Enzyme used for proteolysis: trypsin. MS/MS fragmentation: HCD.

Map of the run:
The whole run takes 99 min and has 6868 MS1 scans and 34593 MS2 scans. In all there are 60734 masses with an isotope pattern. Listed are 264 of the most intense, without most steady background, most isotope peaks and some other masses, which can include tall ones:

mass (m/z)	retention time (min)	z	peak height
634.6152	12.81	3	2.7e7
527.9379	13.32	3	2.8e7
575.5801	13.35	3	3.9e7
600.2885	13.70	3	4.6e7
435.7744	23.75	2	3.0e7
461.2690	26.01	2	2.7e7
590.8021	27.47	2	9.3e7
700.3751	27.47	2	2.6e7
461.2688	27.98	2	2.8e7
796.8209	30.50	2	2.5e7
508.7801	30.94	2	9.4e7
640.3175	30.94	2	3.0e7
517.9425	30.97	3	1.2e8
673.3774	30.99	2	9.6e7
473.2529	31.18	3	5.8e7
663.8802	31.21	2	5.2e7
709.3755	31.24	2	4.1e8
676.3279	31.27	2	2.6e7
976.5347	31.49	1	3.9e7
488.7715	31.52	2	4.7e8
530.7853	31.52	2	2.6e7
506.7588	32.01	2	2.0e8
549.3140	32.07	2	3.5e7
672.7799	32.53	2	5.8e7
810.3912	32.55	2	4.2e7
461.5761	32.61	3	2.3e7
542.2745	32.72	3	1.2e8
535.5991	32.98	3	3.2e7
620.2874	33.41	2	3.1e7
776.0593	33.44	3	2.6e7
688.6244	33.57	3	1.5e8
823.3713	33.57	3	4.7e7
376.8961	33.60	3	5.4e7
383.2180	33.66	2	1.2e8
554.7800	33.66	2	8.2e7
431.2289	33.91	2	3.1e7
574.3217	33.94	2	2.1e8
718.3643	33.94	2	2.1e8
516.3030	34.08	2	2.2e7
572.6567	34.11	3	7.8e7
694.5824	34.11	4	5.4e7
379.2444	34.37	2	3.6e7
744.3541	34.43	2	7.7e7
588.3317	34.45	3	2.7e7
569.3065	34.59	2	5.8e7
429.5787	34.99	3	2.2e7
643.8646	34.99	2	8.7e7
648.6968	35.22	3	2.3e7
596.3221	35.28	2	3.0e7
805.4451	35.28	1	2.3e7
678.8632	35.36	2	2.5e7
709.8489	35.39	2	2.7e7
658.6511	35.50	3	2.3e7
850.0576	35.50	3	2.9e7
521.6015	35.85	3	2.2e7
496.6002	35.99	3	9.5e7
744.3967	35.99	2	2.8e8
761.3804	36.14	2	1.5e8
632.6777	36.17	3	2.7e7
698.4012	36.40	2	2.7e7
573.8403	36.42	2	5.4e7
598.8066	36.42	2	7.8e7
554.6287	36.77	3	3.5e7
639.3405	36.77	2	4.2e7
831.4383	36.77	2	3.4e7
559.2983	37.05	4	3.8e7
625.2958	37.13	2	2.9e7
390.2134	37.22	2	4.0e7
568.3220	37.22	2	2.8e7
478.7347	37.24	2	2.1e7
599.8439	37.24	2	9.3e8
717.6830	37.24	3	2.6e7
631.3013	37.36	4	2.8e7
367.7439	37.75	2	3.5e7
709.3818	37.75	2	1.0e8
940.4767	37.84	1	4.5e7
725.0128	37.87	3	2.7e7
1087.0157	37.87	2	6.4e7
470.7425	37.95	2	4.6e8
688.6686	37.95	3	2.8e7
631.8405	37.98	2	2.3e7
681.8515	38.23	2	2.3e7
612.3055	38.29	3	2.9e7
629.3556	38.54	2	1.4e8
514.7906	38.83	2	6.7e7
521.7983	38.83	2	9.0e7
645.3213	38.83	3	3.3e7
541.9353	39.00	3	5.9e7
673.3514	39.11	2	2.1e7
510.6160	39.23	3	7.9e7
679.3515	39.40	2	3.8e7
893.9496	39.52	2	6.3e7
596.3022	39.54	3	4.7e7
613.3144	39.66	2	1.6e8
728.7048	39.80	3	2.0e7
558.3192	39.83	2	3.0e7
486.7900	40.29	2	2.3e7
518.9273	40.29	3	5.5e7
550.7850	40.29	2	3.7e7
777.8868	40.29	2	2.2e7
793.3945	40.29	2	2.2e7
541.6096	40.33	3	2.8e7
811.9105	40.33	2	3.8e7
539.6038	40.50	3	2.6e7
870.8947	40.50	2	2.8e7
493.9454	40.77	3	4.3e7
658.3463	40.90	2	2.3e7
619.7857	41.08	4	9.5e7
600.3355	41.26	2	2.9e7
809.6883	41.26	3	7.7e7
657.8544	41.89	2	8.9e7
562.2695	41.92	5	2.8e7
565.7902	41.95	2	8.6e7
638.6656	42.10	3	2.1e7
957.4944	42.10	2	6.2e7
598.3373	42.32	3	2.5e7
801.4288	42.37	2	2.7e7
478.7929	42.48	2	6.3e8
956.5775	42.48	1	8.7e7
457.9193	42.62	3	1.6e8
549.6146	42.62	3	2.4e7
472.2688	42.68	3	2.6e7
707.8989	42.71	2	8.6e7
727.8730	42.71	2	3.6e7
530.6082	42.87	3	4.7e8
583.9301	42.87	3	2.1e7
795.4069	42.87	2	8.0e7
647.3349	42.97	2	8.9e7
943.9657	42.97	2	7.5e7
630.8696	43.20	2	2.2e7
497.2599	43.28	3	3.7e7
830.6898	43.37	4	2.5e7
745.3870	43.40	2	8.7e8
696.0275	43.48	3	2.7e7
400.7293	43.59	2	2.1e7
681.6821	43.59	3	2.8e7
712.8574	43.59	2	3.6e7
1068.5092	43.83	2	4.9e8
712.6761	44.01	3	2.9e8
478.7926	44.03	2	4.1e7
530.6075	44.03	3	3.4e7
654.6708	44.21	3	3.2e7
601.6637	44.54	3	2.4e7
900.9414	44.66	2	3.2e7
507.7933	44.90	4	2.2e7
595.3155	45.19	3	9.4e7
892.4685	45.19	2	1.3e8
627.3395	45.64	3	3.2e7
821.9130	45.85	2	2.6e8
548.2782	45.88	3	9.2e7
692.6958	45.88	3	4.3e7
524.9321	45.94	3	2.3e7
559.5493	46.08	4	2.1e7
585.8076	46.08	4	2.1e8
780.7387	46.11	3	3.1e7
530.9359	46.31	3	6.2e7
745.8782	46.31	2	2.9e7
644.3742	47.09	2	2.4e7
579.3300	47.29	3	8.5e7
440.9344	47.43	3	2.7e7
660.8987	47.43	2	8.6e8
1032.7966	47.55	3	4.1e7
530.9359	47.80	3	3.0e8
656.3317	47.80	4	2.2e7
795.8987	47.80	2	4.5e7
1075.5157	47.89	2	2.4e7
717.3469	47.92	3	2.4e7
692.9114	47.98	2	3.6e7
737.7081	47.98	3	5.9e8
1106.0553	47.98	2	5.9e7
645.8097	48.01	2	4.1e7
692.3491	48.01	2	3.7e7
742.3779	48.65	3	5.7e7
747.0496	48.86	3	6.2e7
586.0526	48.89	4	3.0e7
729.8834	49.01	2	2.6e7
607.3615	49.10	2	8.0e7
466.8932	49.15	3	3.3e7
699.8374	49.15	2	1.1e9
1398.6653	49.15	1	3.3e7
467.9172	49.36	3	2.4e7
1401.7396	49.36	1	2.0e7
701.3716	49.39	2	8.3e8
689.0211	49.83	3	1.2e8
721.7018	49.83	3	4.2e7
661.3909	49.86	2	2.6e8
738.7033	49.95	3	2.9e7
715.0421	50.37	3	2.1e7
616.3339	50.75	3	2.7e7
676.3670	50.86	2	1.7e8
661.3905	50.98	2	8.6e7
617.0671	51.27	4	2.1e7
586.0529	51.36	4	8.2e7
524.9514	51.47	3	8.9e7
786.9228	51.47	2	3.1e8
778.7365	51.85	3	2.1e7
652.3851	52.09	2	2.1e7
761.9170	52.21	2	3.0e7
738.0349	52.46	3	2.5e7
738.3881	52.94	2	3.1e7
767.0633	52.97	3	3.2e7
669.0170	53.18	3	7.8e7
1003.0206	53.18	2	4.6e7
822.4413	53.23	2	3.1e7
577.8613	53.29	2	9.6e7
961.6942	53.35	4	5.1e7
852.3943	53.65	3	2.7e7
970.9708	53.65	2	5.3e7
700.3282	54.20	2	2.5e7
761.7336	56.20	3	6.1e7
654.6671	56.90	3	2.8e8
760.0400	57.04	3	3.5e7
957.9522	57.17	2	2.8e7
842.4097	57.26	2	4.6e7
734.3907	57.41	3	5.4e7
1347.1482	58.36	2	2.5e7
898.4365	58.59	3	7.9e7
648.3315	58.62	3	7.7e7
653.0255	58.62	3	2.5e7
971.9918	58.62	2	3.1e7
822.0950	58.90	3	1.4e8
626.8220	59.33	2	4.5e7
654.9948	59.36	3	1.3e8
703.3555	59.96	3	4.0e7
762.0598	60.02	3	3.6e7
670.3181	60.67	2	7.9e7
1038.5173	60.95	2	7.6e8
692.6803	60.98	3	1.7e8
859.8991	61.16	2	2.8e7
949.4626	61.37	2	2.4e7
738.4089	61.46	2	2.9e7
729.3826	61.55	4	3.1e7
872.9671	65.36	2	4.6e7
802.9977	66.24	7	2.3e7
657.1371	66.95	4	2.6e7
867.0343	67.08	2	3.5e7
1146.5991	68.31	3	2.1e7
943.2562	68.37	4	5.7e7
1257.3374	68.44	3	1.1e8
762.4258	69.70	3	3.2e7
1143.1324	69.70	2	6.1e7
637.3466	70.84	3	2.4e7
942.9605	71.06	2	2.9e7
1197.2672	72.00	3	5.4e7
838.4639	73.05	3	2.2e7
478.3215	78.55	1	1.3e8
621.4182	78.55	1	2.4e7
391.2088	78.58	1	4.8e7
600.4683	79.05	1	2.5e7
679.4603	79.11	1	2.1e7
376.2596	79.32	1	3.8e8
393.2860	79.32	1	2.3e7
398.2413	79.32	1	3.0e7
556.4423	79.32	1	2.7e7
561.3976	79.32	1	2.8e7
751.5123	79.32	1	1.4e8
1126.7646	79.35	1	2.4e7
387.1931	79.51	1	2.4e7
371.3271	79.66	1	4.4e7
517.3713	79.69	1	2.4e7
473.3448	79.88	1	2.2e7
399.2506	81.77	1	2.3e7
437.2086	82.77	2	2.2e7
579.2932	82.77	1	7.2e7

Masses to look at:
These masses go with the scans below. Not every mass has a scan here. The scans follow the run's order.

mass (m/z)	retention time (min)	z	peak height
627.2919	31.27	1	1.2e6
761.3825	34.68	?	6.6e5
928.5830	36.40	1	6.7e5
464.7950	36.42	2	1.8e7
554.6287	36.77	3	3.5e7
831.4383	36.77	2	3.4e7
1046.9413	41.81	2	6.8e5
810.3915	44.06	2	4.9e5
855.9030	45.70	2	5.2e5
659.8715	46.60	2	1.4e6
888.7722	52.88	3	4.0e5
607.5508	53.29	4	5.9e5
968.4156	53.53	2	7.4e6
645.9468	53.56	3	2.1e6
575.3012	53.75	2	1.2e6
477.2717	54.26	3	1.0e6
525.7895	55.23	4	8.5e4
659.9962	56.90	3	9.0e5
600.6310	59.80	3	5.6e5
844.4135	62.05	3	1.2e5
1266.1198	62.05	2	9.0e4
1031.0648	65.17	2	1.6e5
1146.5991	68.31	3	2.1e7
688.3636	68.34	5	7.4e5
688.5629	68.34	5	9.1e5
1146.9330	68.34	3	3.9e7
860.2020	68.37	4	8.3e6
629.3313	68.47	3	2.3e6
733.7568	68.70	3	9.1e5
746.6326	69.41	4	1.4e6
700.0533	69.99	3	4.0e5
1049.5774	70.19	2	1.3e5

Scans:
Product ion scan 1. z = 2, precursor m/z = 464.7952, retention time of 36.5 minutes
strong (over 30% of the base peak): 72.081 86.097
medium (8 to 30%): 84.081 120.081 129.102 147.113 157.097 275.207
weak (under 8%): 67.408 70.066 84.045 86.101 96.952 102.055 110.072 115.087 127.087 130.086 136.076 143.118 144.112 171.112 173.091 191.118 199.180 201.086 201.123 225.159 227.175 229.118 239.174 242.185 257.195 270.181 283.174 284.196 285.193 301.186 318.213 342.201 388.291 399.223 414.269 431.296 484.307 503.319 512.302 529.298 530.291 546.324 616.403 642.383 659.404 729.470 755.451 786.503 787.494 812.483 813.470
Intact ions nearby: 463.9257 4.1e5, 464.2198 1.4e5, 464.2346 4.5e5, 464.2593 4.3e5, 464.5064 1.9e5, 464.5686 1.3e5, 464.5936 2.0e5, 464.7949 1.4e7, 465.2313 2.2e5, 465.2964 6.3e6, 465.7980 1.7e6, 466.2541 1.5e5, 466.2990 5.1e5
Annotation:
72.081 imm V
84.081 imm K-NH3
86.097 imm L/I
129.102 a(2)
130.086 y(1)-NH3
143.118 internal-GL-CO
147.113 y(1)
157.097 b(2)
171.112 internal-GL
199.180 internal-LL-CO
201.123 internal-LD-CO
227.175 internal-LL
229.118 internal-LD
242.185 a(3)
257.195 internal-IK[Carbamyl]-CO
270.181 b(3)
284.196 internal-GLL
285.193 internal-IK[Carbamyl]
301.186 y(2)-NH3
318.213 y(2)
342.201 internal-LLD
399.223 internal-GLLD
414.269 y(3)-NH3
431.296 y(3)
529.298 y(4)-NH3
546.324 y(4)
642.383 y(5)-NH3
659.404 y(5)
812.483 y(7)-NH3
Proposed sequence: VGLLDIK[Carbamyl]K
Probability: 90%

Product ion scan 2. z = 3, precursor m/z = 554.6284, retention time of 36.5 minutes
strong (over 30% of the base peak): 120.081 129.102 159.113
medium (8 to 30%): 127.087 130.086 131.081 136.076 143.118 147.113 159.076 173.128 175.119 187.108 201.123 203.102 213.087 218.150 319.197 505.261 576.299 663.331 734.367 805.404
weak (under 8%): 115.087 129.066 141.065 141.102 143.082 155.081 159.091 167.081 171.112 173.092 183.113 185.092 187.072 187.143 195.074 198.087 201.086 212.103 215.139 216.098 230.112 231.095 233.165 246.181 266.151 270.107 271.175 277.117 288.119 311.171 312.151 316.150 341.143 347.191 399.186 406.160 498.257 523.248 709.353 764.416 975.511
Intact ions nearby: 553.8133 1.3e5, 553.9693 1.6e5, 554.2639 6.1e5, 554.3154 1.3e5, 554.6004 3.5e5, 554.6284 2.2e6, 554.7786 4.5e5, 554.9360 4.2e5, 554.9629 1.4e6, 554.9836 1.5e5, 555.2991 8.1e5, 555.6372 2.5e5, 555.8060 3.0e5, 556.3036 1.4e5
Annotation:
115.087 internal-AA-CO
129.066 internal-AG
129.102 y(1)-H2O
130.086 y(1)-NH3
131.081 internal-AS-CO
141.065 internal-AS-H2O
143.082 internal-AA
143.118 internal-GL-CO
147.113 y(1)
155.081 internal-TA-H2O
159.076 internal-AS
159.113 a(2)
171.112 internal-GL
173.092 internal-TA
187.072 internal-GE
187.108 b(2)
198.087 internal-SAG-H2O
201.123 y(2)-NH3
203.102 internal-ET-CO
212.103 internal-AAS-H2O
213.087 internal-ET-H2O
216.098 internal-SAG
218.150 y(2)
230.112 internal-AAS
231.095 internal-ET
270.107 internal-GET-H2O
271.175 internal-VK[Carbamyl]
288.119 internal-GET
316.150 b(3)
319.197 y(3)
399.186 b(4)-H2O
498.257 b(5)-H2O
505.261 y(5)
576.299 y(6)
663.331 y(7)
734.367 y(8)
805.404 y(9)
975.511 y(11)
Proposed sequence: SVETVK[Carbamyl]GLAASAGETAK
Probability: 90%

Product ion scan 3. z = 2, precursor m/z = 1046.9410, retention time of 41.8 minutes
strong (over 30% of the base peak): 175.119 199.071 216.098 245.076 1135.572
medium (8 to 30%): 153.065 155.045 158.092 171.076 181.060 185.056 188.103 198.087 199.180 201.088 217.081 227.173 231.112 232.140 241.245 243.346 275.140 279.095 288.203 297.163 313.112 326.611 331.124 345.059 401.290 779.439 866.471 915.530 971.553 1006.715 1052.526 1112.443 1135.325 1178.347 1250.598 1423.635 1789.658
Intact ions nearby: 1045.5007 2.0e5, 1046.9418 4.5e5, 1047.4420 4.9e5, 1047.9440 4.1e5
Annotation:
158.092 y(1)-NH3
175.119 y(1)
188.103 a(2)
198.087 b(2)-H2O
199.071 b(2)-NH3
199.180 internal-II-CO
216.098 b(2)
217.081 internal-TD
227.173 internal-II
245.076 internal-DE
288.203 y(2)
313.112 b(3)-H2O
331.124 b(3)
401.290 y(3)
779.439 y(7)
866.471 y(8)
1052.526 y(10)
1135.572 y(11)-CH4SO
1250.598 y(12)-CH4SO
Proposed sequence: NTDEFGDDM[Oxidation]GESSGAYIIR
Probability: 90%

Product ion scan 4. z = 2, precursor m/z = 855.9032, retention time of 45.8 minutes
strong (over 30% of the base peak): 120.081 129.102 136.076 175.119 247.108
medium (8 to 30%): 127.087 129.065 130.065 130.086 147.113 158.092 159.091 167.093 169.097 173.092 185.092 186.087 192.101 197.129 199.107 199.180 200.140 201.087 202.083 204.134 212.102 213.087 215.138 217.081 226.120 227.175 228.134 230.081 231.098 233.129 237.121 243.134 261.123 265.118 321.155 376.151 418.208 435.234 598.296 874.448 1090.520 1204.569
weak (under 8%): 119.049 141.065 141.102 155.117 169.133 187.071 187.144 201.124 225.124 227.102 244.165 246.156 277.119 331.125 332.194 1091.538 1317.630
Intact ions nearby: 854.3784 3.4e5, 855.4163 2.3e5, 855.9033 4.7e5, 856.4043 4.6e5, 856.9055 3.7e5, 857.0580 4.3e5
Annotation:
136.076 imm Y
158.092 y(1)-NH3
175.119 y(1)
237.121 a(2)
247.108 b(2)-H2O
265.118 b(2)
321.155 y(2)-NH3
331.125 internal-NSE
376.151 b(3)-H2O
418.208 y(3)-NH3
435.234 y(3)
598.296 y(4)
874.448 y(6)
1090.520 y(8)
1204.569 y(9)
1317.630 y(10)
Proposed sequence: YTELNSEYIYPYR
Probability: 99%

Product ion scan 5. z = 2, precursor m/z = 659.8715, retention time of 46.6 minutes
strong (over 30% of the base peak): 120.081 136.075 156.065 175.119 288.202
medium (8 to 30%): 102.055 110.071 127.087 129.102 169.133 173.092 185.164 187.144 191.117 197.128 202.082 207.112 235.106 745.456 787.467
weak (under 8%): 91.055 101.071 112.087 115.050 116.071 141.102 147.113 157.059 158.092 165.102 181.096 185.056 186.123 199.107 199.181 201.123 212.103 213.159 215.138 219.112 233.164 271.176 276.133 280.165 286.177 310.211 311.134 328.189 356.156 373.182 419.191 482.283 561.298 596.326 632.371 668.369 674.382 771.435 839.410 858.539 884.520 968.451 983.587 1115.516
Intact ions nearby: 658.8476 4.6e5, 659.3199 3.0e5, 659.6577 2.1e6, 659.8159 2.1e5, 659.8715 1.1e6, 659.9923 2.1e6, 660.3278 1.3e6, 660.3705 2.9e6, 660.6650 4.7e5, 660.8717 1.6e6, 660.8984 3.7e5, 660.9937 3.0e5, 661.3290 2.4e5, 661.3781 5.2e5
Annotation:
112.087 imm R-NH3
136.075 imm Y
158.092 y(1)-NH3
175.119 y(1)
207.112 a(2)
235.106 b(2)
271.176 y(2)-NH3
288.202 y(2)
310.211 internal-PVL
561.298 y(5)
674.382 y(6)
787.467 y(7)
983.587 y(9)
Proposed sequence: YATPVLLSADIR
Probability: 99%

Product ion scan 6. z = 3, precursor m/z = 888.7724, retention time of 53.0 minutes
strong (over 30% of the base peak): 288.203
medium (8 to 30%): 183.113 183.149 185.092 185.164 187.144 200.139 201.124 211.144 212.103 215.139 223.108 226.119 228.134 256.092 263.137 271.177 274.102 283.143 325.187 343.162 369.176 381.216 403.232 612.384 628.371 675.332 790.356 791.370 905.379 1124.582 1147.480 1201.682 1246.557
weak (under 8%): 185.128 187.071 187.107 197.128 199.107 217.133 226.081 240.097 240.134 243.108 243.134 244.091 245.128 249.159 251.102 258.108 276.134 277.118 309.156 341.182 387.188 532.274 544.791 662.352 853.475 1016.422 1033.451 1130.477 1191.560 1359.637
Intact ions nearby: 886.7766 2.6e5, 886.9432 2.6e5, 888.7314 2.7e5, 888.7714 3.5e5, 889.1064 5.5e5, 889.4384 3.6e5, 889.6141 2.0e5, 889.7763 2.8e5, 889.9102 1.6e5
Annotation:
183.149 internal-IP-CO
187.144 internal-TI-CO
197.128 internal-TI-H2O
211.144 internal-IP
215.139 internal-TI
223.108 internal-SY-CO
226.119 internal-PAG
243.108 internal-NQ
244.091 internal-QD
251.102 internal-SY
256.092 b(3)-H2O
271.177 y(2)-NH3
274.102 b(3)
288.203 y(2)
369.176 b(4)-H2O
387.188 b(4)
403.232 y(3)
532.274 y(4)
628.371 b(6)
675.332 y(5)
790.356 y(6)
853.475 b(9)
905.379 y(7)
1016.422 y(8)-NH3
1033.451 y(8)
1124.582 b(12)-H2O
1130.477 y(9)-NH3
1147.480 y(9)
1246.557 y(10)
1359.637 y(11)
Proposed sequence: GDTIKIPAGTTSYLVNQDDE[Methyl]EDLR
Probability: 45%
Not ruled out: GDTIKLPAGTTSYLVNQDDE[Methyl]EDLR (45%)

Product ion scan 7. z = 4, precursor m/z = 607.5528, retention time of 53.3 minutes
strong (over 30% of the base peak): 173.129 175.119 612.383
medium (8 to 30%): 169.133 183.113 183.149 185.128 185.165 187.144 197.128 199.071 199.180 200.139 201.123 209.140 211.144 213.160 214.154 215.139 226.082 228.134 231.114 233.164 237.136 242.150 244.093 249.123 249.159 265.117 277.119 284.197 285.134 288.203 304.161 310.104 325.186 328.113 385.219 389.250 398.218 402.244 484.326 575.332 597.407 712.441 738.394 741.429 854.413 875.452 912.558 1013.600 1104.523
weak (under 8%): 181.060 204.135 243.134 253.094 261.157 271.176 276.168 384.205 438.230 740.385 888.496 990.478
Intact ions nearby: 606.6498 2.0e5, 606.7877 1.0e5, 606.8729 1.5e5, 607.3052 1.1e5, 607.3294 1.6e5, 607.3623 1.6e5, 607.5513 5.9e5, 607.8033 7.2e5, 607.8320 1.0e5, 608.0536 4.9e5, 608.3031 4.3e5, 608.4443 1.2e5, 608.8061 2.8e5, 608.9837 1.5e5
Annotation:
175.119 y(1)
233.164 a(2)
261.157 b(2)
271.176 y(2)-NH3
288.203 y(2)
384.205 internal-FHV
389.250 y(3)
398.218 b(3)
438.230 y(6)++
575.332 y(4)
738.394 y(5)
854.413 b(7)
875.452 y(6)
990.478 y(7)
1104.523 y(8)
Proposed sequence: IFHVNENIENINDHYWTLR
Probability: 99%

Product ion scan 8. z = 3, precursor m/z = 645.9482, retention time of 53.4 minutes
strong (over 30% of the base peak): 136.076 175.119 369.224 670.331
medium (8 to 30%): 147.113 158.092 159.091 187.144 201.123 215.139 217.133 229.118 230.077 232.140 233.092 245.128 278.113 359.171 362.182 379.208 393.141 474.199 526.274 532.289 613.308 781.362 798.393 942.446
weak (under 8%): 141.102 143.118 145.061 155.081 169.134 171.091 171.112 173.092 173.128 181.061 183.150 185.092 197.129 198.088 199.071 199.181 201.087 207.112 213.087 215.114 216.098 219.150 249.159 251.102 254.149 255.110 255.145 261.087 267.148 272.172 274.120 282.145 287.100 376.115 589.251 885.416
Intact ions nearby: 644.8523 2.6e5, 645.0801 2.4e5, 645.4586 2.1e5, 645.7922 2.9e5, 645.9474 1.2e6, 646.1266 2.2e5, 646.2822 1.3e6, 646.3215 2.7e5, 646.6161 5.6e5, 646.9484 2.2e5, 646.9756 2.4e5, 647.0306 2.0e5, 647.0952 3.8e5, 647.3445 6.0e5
Annotation:
136.076 imm Y
145.061 internal-GS
158.092 y(1)-NH3
175.119 y(1)
185.092 internal-DP-CO
198.088 internal-SQ-H2O
213.087 internal-DP
215.114 y(2)-NH3
216.098 internal-SQ
217.133 internal-PF-CO
230.077 internal-ND
232.140 y(2)
245.128 internal-PF
261.087 b(2)-NH3
278.113 b(2)
287.100 internal-NDG
359.171 internal-PFN
362.182 y(3)-NH3
376.115 b(3)-NH3
379.208 y(3)
393.141 b(3)
474.199 internal-NDPF
526.274 y(4)
613.308 y(5)
670.331 y(6)
781.362 y(7)-NH3
798.393 y(7)
885.416 y(8)
942.446 y(9)
Proposed sequence: YNDPFNDGAGSQGSFFGR
Probability: 99%

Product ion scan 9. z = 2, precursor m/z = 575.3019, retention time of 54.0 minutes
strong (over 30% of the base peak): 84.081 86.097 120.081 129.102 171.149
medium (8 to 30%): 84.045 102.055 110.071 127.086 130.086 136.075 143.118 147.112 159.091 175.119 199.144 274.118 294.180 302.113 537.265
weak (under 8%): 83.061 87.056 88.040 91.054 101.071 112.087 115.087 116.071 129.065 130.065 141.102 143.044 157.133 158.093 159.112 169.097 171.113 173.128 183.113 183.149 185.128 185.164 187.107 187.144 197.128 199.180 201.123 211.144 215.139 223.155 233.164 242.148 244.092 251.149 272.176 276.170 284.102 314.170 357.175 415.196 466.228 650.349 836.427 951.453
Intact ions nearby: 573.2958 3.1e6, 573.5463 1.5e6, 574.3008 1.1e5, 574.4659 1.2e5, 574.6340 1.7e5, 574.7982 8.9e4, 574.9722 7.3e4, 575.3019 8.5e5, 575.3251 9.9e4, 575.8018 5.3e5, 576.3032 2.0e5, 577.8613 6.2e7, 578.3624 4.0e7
Annotation:
84.081 imm K-NH3
86.097 imm L/I
88.040 imm D
101.071 internal-AG-CO
120.081 imm F
129.065 internal-AG
129.102 y(1)-H2O
130.086 y(1)-NH3
147.112 y(1)
157.133 internal-LA-CO
159.091 imm W
171.149 a(2)
185.128 internal-LA
199.144 b(2)
242.148 internal-LAG
244.092 internal-AGD
274.118 internal-DW-CO
276.170 y(2)-H2O
294.180 y(2)
302.113 internal-DW
314.170 b(3)
357.175 internal-LAGD
415.196 internal-DWL
466.228 y(4)
537.265 y(5)
650.349 y(6)
836.427 y(7)
951.453 y(8)
Proposed sequence: VVDWLAGDFK
Probability: 99%

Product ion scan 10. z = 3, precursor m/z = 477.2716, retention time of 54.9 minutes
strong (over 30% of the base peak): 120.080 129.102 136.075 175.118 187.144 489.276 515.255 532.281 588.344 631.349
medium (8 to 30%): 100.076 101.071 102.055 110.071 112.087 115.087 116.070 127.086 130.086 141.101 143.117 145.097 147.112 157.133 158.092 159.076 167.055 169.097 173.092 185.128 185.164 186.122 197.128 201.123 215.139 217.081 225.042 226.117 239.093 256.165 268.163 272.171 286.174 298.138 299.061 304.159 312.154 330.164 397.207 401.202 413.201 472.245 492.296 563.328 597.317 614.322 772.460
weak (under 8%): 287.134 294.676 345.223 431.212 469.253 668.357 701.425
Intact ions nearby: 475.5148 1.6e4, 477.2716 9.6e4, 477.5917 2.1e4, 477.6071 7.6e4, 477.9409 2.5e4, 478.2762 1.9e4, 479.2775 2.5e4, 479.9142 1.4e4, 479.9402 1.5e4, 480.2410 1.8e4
Annotation: none
Proposed sequence: no reliable match

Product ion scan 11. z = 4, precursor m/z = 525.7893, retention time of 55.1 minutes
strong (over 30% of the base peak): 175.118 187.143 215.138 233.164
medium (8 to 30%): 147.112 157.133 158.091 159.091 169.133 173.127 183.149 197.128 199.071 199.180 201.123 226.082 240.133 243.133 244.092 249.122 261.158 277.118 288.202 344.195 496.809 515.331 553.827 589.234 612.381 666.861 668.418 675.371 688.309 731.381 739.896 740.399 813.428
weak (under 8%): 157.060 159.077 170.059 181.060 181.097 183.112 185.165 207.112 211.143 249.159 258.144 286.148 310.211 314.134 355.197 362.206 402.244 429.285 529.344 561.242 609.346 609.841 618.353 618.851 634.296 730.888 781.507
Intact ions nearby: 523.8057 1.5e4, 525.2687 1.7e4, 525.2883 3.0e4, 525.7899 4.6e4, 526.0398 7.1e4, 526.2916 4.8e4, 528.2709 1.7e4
Annotation:
158.091 y(1)-NH3
175.118 y(1)
187.143 internal-LT-CO
197.128 internal-LT-H2O
215.138 internal-LT
226.082 internal-EN-H2O
233.164 a(2)
244.092 internal-EN
249.122 internal-FE-CO
261.158 b(2)
277.118 internal-FE
286.148 y(2)-NH3
344.195 b(3)-H2O
362.206 b(3)
496.809 y(8)++
529.344 y(4)
553.827 y(9)++
609.346 y(10)-H2O++
609.841 y(10)-NH3++
618.353 y(10)++
618.851 y(10)++ iso1
666.861 y(11)-NH3++
668.418 y(5)-NH3
675.371 y(11)++
730.888 y(12)-H2O++
731.381 y(12)-NH3++
739.896 y(12)++
740.399 y(12)++ iso1
781.507 y(6)-NH3
813.428 y(13)++
Proposed sequence: FLTLFENENGHIRLLQR
Probability: 99%

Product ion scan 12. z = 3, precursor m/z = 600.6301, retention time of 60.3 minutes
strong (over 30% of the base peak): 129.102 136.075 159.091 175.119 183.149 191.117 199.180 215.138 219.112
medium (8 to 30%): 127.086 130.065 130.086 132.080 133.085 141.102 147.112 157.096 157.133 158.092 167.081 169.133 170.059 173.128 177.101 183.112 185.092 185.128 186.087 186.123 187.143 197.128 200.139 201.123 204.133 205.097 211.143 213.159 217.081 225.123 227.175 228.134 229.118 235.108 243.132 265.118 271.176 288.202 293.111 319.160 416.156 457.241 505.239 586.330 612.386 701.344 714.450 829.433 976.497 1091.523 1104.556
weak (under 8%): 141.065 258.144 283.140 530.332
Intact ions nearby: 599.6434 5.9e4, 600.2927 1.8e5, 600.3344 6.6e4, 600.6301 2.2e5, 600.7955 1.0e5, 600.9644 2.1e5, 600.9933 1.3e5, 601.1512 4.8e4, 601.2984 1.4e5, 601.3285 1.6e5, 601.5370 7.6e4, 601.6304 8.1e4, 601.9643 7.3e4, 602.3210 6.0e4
Annotation:
129.102 y(1)-H2O
130.086 y(1)-NH3
136.075 imm Y
147.112 y(1)
159.091 imm W
177.101 a(2)
205.097 b(2)
258.144 y(2)-H2O
586.330 y(5)
829.433 y(7)
976.497 y(8)
1091.523 y(9)
Proposed sequence: FGVYEIDFGWGRPEK
Probability: 90%

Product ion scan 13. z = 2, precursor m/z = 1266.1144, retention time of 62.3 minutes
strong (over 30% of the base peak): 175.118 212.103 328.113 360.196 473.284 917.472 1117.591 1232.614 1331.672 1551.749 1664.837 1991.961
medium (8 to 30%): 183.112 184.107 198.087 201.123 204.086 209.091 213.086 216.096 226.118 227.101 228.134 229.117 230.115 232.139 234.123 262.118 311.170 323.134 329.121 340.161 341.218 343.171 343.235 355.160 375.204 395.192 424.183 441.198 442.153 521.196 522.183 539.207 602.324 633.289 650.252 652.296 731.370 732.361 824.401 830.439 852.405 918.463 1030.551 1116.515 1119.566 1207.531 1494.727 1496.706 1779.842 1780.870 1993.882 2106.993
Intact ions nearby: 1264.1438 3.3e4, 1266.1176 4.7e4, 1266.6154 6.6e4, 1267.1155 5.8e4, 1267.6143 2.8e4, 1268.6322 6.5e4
Annotation:
175.118 y(1)
183.112 b(2)-H2O
184.107 internal-PN-CO
198.087 internal-SQ-H2O
201.123 b(2)
212.103 internal-PN
213.086 internal-PD
216.096 internal-SQ
226.118 internal-QP
228.134 internal-IGG
229.117 internal-DL
311.170 b(3)-H2O
328.113 internal-PDD
340.161 internal-QPN
343.171 y(4)-NH3
360.196 y(4)
424.183 internal-PNPD
441.198 internal-PDDL
442.153 internal-NPDD
473.284 y(5)
539.207 internal-PNPDD
602.324 y(6)
652.296 internal-PNPDDL
731.370 y(7)
824.401 y(16)-NH3++
830.439 y(8)
917.472 y(9)
1030.551 y(10)
1117.591 y(11)
1232.614 y(12)
1331.672 y(13)
1494.727 y(14)
1551.749 y(15)
1664.837 y(16)
1779.842 y(17)
1991.961 y(19)
Proposed sequence: LSQPNPDDLGYVDSISVEEIGGAR
Probability: 99%

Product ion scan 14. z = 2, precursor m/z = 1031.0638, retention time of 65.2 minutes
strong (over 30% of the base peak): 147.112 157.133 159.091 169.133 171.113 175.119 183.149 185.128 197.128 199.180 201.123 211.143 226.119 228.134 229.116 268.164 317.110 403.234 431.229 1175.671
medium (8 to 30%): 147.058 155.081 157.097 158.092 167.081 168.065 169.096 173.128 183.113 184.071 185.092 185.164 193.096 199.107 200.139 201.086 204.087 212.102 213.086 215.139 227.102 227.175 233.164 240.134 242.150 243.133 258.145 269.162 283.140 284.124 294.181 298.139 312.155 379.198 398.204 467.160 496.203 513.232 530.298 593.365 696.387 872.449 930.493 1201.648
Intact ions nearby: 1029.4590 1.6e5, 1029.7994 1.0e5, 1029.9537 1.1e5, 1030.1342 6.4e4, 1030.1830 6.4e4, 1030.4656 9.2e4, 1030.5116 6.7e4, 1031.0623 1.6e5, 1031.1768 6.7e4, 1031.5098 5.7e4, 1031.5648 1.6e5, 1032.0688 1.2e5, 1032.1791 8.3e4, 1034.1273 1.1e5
Annotation: none
Proposed sequence: unknown

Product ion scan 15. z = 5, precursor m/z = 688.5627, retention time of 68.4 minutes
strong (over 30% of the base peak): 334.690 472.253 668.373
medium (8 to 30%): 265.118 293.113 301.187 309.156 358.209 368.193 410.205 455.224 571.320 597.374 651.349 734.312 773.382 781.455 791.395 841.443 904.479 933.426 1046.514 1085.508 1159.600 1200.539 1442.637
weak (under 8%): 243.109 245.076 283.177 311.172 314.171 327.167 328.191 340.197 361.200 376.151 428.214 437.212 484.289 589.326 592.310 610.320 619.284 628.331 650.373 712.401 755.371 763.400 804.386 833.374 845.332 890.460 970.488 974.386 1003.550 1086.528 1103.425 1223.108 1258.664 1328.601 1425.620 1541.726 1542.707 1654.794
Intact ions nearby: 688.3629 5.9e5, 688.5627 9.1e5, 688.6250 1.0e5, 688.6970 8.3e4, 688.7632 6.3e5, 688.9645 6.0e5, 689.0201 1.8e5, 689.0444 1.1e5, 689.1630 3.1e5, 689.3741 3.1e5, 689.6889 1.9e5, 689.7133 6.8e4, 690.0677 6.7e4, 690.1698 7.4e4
Annotation:
243.109 internal-NQ
245.076 internal-DE
283.177 y(3)-H2O
301.187 y(3)
311.172 internal-PVN
327.167 internal-PAGT
334.690 y(7)++
340.197 y(4)-H2O
358.209 y(4)
368.193 internal-PVNG
428.214 internal-PAGTT
455.224 y(5)-NH3
472.253 y(5)
484.289 internal-RLVD
571.320 y(6)
610.320 b(7)-H2O
628.331 b(7)
651.349 y(7)-NH3
668.373 y(7)
763.400 a(8)
773.382 b(8)-H2O
781.455 y(8)
791.395 b(8)
904.479 b(9)
1003.550 b(10)
1258.664 y(23)-H2O++
Proposed sequence: LPAGTTSYLVNQDDEEDLRLVDLVIPVNGPGK with an M+1 precursor
Probability: 90%

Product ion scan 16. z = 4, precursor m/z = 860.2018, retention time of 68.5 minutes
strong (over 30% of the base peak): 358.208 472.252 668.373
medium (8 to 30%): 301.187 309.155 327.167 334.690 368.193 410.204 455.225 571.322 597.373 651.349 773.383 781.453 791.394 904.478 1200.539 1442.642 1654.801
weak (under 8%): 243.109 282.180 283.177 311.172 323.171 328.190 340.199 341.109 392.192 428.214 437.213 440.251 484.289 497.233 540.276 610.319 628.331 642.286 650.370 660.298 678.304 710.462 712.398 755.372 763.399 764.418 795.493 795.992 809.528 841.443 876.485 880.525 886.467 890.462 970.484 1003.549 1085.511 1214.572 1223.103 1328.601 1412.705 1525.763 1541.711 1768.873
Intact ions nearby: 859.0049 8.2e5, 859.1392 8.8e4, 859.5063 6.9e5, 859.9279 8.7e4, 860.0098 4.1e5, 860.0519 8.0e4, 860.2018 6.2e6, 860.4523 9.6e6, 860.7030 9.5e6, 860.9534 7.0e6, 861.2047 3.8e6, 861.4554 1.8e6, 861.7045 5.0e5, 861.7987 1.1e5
Annotation:
243.109 internal-NQ
282.180 b(3)
283.177 y(3)-H2O
301.187 y(3)
311.172 internal-PVN
327.167 internal-PAGT
328.190 internal-LVD
334.690 y(7)++
340.199 y(4)-H2O
358.208 y(4)
368.193 internal-PVNG
428.214 internal-PAGTT
440.251 b(5)
455.225 y(5)-NH3
472.252 y(5)
484.289 internal-RLVD
571.322 y(6)
610.319 b(7)-H2O
628.331 b(7)
651.349 y(7)-NH3
668.373 y(7)
763.399 a(8)
773.383 b(8)-H2O
781.453 y(8)
791.394 b(8)
795.493 y(15)++
795.992 y(15)++ iso1
876.485 a(9)
880.525 y(9)
886.467 b(9)-H2O
904.478 b(9)
1003.549 b(10)
1214.572 b(22)-NH3++
1223.103 b(22)++
Proposed sequence: LPAGTTSYLVNQDDEEDLRLVDLVIPVNGPGK
Probability: 90%

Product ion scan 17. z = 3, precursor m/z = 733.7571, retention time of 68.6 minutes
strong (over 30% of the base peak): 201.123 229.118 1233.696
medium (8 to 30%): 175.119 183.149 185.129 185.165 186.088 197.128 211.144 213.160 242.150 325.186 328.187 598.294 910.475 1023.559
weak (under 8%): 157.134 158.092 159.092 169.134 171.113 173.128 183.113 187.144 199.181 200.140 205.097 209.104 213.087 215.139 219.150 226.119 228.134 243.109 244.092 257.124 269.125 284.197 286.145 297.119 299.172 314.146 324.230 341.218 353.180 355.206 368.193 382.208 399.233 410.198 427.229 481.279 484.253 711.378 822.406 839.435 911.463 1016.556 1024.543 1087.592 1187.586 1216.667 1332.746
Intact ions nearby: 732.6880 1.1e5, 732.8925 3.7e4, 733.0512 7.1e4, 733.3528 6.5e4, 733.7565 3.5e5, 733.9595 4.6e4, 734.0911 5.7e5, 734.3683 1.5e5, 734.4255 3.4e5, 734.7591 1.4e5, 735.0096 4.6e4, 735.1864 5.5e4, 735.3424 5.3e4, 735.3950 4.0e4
Annotation:
157.134 internal-AL-CO
158.092 internal-GQ-CO
169.134 internal-VP-CO
171.113 internal-LG
183.149 internal-PL-CO
185.129 internal-AL
185.165 internal-LV-CO
186.088 internal-GQ
197.128 internal-VP
200.140 y(2)-H2O
201.123 a(2)
209.104 internal-HA
211.144 internal-PL
213.160 internal-LV
228.134 internal-LN
229.118 b(2)
242.150 internal-QL
243.109 internal-GQG
244.092 internal-NE
257.124 internal-QGA
284.197 internal-ALV
299.172 internal-LGQ
314.146 internal-GQGA
324.230 internal-PLL
328.187 b(3)
341.218 internal-GALV
355.206 y(3)
427.229 internal-AQLN
484.253 y(4)
598.294 y(5)
711.378 y(6)
822.406 y(7)-NH3
839.435 y(7)
910.475 y(8)
1023.559 y(9)
1216.667 y(11)-NH3
1233.696 y(11)
Proposed sequence: DLVLGQGALVPLLAQLNEHAK
Probability: 99%

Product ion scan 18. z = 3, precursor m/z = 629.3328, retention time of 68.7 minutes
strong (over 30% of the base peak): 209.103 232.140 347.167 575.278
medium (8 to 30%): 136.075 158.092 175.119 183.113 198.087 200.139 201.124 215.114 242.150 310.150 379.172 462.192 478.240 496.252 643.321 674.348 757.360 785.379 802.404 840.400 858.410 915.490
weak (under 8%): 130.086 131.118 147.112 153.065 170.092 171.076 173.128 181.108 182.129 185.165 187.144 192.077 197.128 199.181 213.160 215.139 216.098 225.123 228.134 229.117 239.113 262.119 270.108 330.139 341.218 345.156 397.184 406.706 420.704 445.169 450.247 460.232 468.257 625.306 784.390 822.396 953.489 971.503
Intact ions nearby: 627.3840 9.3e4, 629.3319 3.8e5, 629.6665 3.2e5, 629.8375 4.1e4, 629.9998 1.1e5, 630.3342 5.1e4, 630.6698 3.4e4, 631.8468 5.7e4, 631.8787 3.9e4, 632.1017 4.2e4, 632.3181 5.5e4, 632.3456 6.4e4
Annotation:
158.092 y(1)-NH3
175.119 y(1)
181.108 a(2)
185.165 internal-VL-CO
187.144 internal-TL-CO
197.128 internal-TL-H2O
198.087 internal-NT-H2O
200.139 internal-QV-CO
201.124 internal-LD-CO
209.103 b(2)
213.160 internal-VL
215.114 y(2)-NH3
215.139 internal-TL
216.098 internal-NT
228.134 internal-QV
229.117 internal-LD
232.140 y(2)
239.113 internal-HT
242.150 internal-LQ
262.119 internal-FN
310.150 b(3)
330.139 y(3)-NH3
341.218 internal-LQV
347.167 y(3)
379.172 b(4)-H2O
397.184 b(4)
420.704 b(8)-H2O++
445.169 y(4)-NH3
462.192 y(4)
468.257 a(5)
478.240 b(5)-H2O
496.252 b(5)
575.278 y(5)
625.306 b(6)-H2O
643.321 b(6)
674.348 y(6)
757.360 b(7)
784.390 y(7)-H2O
785.379 y(7)-NH3
802.404 y(7)
840.400 b(8)-H2O
858.410 b(8)
915.490 y(8)
953.489 b(9)-H2O
971.503 b(9)
Proposed sequence: AHTSVFNTLLQVLDDGR
Probability: 99%

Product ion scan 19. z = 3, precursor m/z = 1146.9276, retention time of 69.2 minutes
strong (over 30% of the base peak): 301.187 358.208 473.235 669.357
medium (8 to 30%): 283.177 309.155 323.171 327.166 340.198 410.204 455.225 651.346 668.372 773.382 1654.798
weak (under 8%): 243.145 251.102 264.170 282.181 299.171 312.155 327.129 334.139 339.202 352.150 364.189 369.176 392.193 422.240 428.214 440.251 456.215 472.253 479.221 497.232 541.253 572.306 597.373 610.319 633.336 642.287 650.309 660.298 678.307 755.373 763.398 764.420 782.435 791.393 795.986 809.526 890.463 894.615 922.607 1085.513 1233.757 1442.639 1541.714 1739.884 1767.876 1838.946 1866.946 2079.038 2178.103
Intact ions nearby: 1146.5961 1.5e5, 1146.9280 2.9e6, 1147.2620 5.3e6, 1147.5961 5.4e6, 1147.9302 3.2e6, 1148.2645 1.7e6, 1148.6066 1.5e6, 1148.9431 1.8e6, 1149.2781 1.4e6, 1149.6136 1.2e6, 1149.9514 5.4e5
Against scan 16, the neutral mass is about 0.98 Da heavier. Shared peaks include that scan's b(3), b(5), b(8), y(3) and y(4). Shifted by that mass, divided by the ion's charge: scan 16's y(5) to 473.235, y(6) to 572.306, y(7) to 669.357, y(8) to 782.435, y(15)++ to 795.986.
Annotation:
251.102 internal-SY
264.170 b(3)-H2O
282.181 b(3)
283.177 y(3)-H2O
301.187 y(3)
312.155 internal-PVN[Deamidated]
327.129 internal-N[Deamidated]GPG
327.166 internal-PAGT
334.139 internal-TSY-H2O
339.202 b(4)
340.198 y(4)-H2O
352.150 internal-TSY
358.208 y(4)
364.189 internal-SYL
369.176 internal-PVN[Deamidated]G
422.240 b(5)-H2O
428.214 internal-PAGTT
440.251 b(5)
473.235 y(5)
572.306 y(6)
610.319 b(7)-H2O
669.357 y(7)
763.398 a(8)
773.382 b(8)-H2O
782.435 y(8)
791.393 b(8)
795.986 y(15)++
Proposed sequence: LPAGTTSYLVNQDDEEDLRLVDLVIPVN[Deamidated]GPGK
Probability: 90%

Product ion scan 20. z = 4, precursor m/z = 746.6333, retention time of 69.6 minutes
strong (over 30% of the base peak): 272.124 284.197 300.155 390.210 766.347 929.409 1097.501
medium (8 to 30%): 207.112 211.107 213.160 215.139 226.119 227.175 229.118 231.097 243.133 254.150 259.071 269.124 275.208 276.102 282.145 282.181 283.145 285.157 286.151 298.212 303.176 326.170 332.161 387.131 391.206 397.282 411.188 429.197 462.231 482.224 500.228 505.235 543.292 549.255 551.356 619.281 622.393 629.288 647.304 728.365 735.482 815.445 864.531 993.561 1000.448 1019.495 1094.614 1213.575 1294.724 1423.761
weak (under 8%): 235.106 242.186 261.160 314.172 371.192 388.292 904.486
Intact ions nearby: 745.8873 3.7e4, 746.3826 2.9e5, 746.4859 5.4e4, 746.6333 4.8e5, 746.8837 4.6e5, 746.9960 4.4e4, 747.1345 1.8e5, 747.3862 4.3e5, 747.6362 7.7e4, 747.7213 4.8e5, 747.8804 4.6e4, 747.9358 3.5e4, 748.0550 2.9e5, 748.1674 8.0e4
Annotation:
272.124 internal-AEA
282.145 b(2)-H2O
285.157 internal-NAV
286.151 y(2)-NH3
300.155 b(2)
303.176 y(2)
314.172 internal-IAE
332.161 internal-PAY
371.192 b(3)
390.210 y(3)
482.224 b(4)-H2O
500.228 b(4)
505.235 y(4)
549.255 y(9)++
619.281 y(5)
766.347 y(6)
929.409 y(7)
1000.448 y(8)
1097.501 y(9)
Proposed sequence: [Carbamidomethyl]-EIAEAYLGSAIKNAVVTVPAYFNDSQR
Probability: 30%
Not ruled out: E[Carbamidomethyl]IAEAYLGSAIKNAVVTVPAYFNDSQR (5%)

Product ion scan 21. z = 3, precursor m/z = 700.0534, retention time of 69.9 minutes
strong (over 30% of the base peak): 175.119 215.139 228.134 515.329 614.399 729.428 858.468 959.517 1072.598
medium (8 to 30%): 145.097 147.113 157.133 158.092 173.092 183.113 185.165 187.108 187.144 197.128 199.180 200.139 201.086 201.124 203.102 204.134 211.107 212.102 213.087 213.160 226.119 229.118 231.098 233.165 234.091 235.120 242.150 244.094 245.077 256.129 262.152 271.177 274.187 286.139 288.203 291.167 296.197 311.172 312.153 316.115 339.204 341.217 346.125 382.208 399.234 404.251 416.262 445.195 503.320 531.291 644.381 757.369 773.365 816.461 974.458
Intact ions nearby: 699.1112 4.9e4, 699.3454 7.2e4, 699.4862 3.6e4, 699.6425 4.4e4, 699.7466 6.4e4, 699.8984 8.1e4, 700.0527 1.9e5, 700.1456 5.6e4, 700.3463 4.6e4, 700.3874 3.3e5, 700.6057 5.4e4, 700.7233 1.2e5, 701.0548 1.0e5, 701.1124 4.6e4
Annotation:
145.097 internal-TA-CO
158.092 y(1)-NH3
173.092 internal-TA
175.119 y(1)
185.165 internal-VI-CO
187.144 internal-IT-CO
197.128 internal-IT-H2O
200.139 a(2)
201.086 internal-AE
201.124 internal-DL-CO
203.102 internal-TE-CO
211.107 b(2)-NH3
213.087 internal-TE-H2O
213.160 internal-VI
215.139 internal-IT
228.134 b(2)
229.118 internal-DL
231.098 internal-TE
242.150 internal-QL
245.077 internal-ED
271.177 y(2)-NH3
286.139 internal-DLG
288.203 y(2)
316.115 internal-AED
341.217 b(3)
346.125 internal-TED
399.234 y(3)-NH3
416.262 y(3)
445.195 internal-TEDV
515.329 y(4)
614.399 y(5)
729.428 y(6)
757.369 b(7)
858.468 y(7)
959.517 y(8)
1072.598 y(9)
Proposed sequence: INITAEDLGVITEDVVQLR
Probability: 99%

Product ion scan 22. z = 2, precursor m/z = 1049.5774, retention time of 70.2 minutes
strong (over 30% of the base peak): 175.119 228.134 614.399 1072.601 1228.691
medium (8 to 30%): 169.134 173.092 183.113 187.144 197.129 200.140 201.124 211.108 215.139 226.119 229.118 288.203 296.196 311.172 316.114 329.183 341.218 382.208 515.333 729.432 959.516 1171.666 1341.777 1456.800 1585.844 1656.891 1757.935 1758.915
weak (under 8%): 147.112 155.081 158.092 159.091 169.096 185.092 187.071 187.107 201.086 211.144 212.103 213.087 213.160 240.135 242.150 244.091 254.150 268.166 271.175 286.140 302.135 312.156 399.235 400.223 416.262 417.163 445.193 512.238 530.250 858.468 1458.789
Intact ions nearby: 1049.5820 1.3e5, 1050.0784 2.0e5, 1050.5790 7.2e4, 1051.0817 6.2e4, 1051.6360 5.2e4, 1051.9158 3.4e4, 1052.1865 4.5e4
Same neutral mass as scan 21, in a different charge state and at about the same time. The peaks in common include scan 21's y(2), y(3), y(4), y(5), y(6), y(7), y(8) and y(9).
Annotation:
155.081 internal-TA-H2O
158.092 y(1)-NH3
173.092 internal-TA
175.119 y(1)
187.144 internal-IT-CO
197.129 internal-IT-H2O
200.140 a(2)
201.086 internal-AE
201.124 internal-DL-CO
211.108 b(2)-NH3
213.160 internal-VI
215.139 internal-IT
228.134 b(2)
229.118 internal-DL
242.150 internal-QL
271.175 y(2)-NH3
286.140 internal-DLG
288.203 y(2)
302.135 internal-TAE
311.172 internal-NIT-H2O
316.114 internal-AED
329.183 internal-NIT
341.218 b(3)
399.235 y(3)-NH3
400.223 internal-NITA
416.262 y(3)
417.163 internal-TAED
445.193 internal-TEDV
515.333 y(4)
614.399 y(5)
729.432 y(6)
858.468 y(7)
959.516 y(8)
1072.601 y(9)
1171.666 y(10)
1228.691 y(11)
1341.777 y(12)
1456.800 y(13)
1585.844 y(14)
1656.891 y(15)
1757.935 y(16)
Proposed sequence: INITAEDLGVITEDVVQLR
Probability: 99%

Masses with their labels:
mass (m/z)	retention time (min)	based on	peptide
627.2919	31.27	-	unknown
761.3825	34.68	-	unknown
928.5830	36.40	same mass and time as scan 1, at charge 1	VGLLDIK[Carbamyl]K
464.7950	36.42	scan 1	VGLLDIK[Carbamyl]K
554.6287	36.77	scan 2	SVETVK[Carbamyl]GLAASAGETAK
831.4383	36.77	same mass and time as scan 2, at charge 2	SVETVK[Carbamyl]GLAASAGETAK
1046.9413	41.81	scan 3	NTDEFGDDM[Oxidation]GESSGAYIIR
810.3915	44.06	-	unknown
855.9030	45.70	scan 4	YTELNSEYIYPYR
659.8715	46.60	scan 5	YATPVLLSADIR
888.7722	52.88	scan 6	GDTIKIPAGTTSYLVNQDDE[Methyl]EDLR (I or L uncertain)
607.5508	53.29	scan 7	IFHVNENIENINDHYWTLR
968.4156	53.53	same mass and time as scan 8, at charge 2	YNDPFNDGAGSQGSFFGR
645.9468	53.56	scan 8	YNDPFNDGAGSQGSFFGR
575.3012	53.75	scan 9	VVDWLAGDFK
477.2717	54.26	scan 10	unknown
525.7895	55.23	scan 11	FLTLFENENGHIRLLQR
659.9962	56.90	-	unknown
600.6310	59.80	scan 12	FGVYEIDFGWGRPEK
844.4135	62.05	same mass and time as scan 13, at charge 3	LSQPNPDDLGYVDSISVEEIGGAR
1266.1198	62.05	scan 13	LSQPNPDDLGYVDSISVEEIGGAR
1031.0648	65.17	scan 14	unknown
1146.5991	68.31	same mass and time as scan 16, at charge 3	LPAGTTSYLVNQDDEEDLRLVDLVIPVNGPGK
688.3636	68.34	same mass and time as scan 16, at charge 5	LPAGTTSYLVNQDDEEDLRLVDLVIPVNGPGK
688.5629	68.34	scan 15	LPAGTTSYLVNQDDEEDLRLVDLVIPVNGPGK with an M+1 precursor
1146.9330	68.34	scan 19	LPAGTTSYLVNQDDEEDLRLVDLVIPVN[Deamidated]GPGK
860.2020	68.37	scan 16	LPAGTTSYLVNQDDEEDLRLVDLVIPVNGPGK
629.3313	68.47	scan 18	AHTSVFNTLLQVLDDGR
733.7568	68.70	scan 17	DLVLGQGALVPLLAQLNEHAK
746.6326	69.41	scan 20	[Carbamidomethyl]-EIAEAYLGSAIKNAVVTVPAYFNDSQR (only a guess)
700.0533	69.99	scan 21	INITAEDLGVITEDVVQLR
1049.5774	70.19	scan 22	INITAEDLGVITEDVVQLR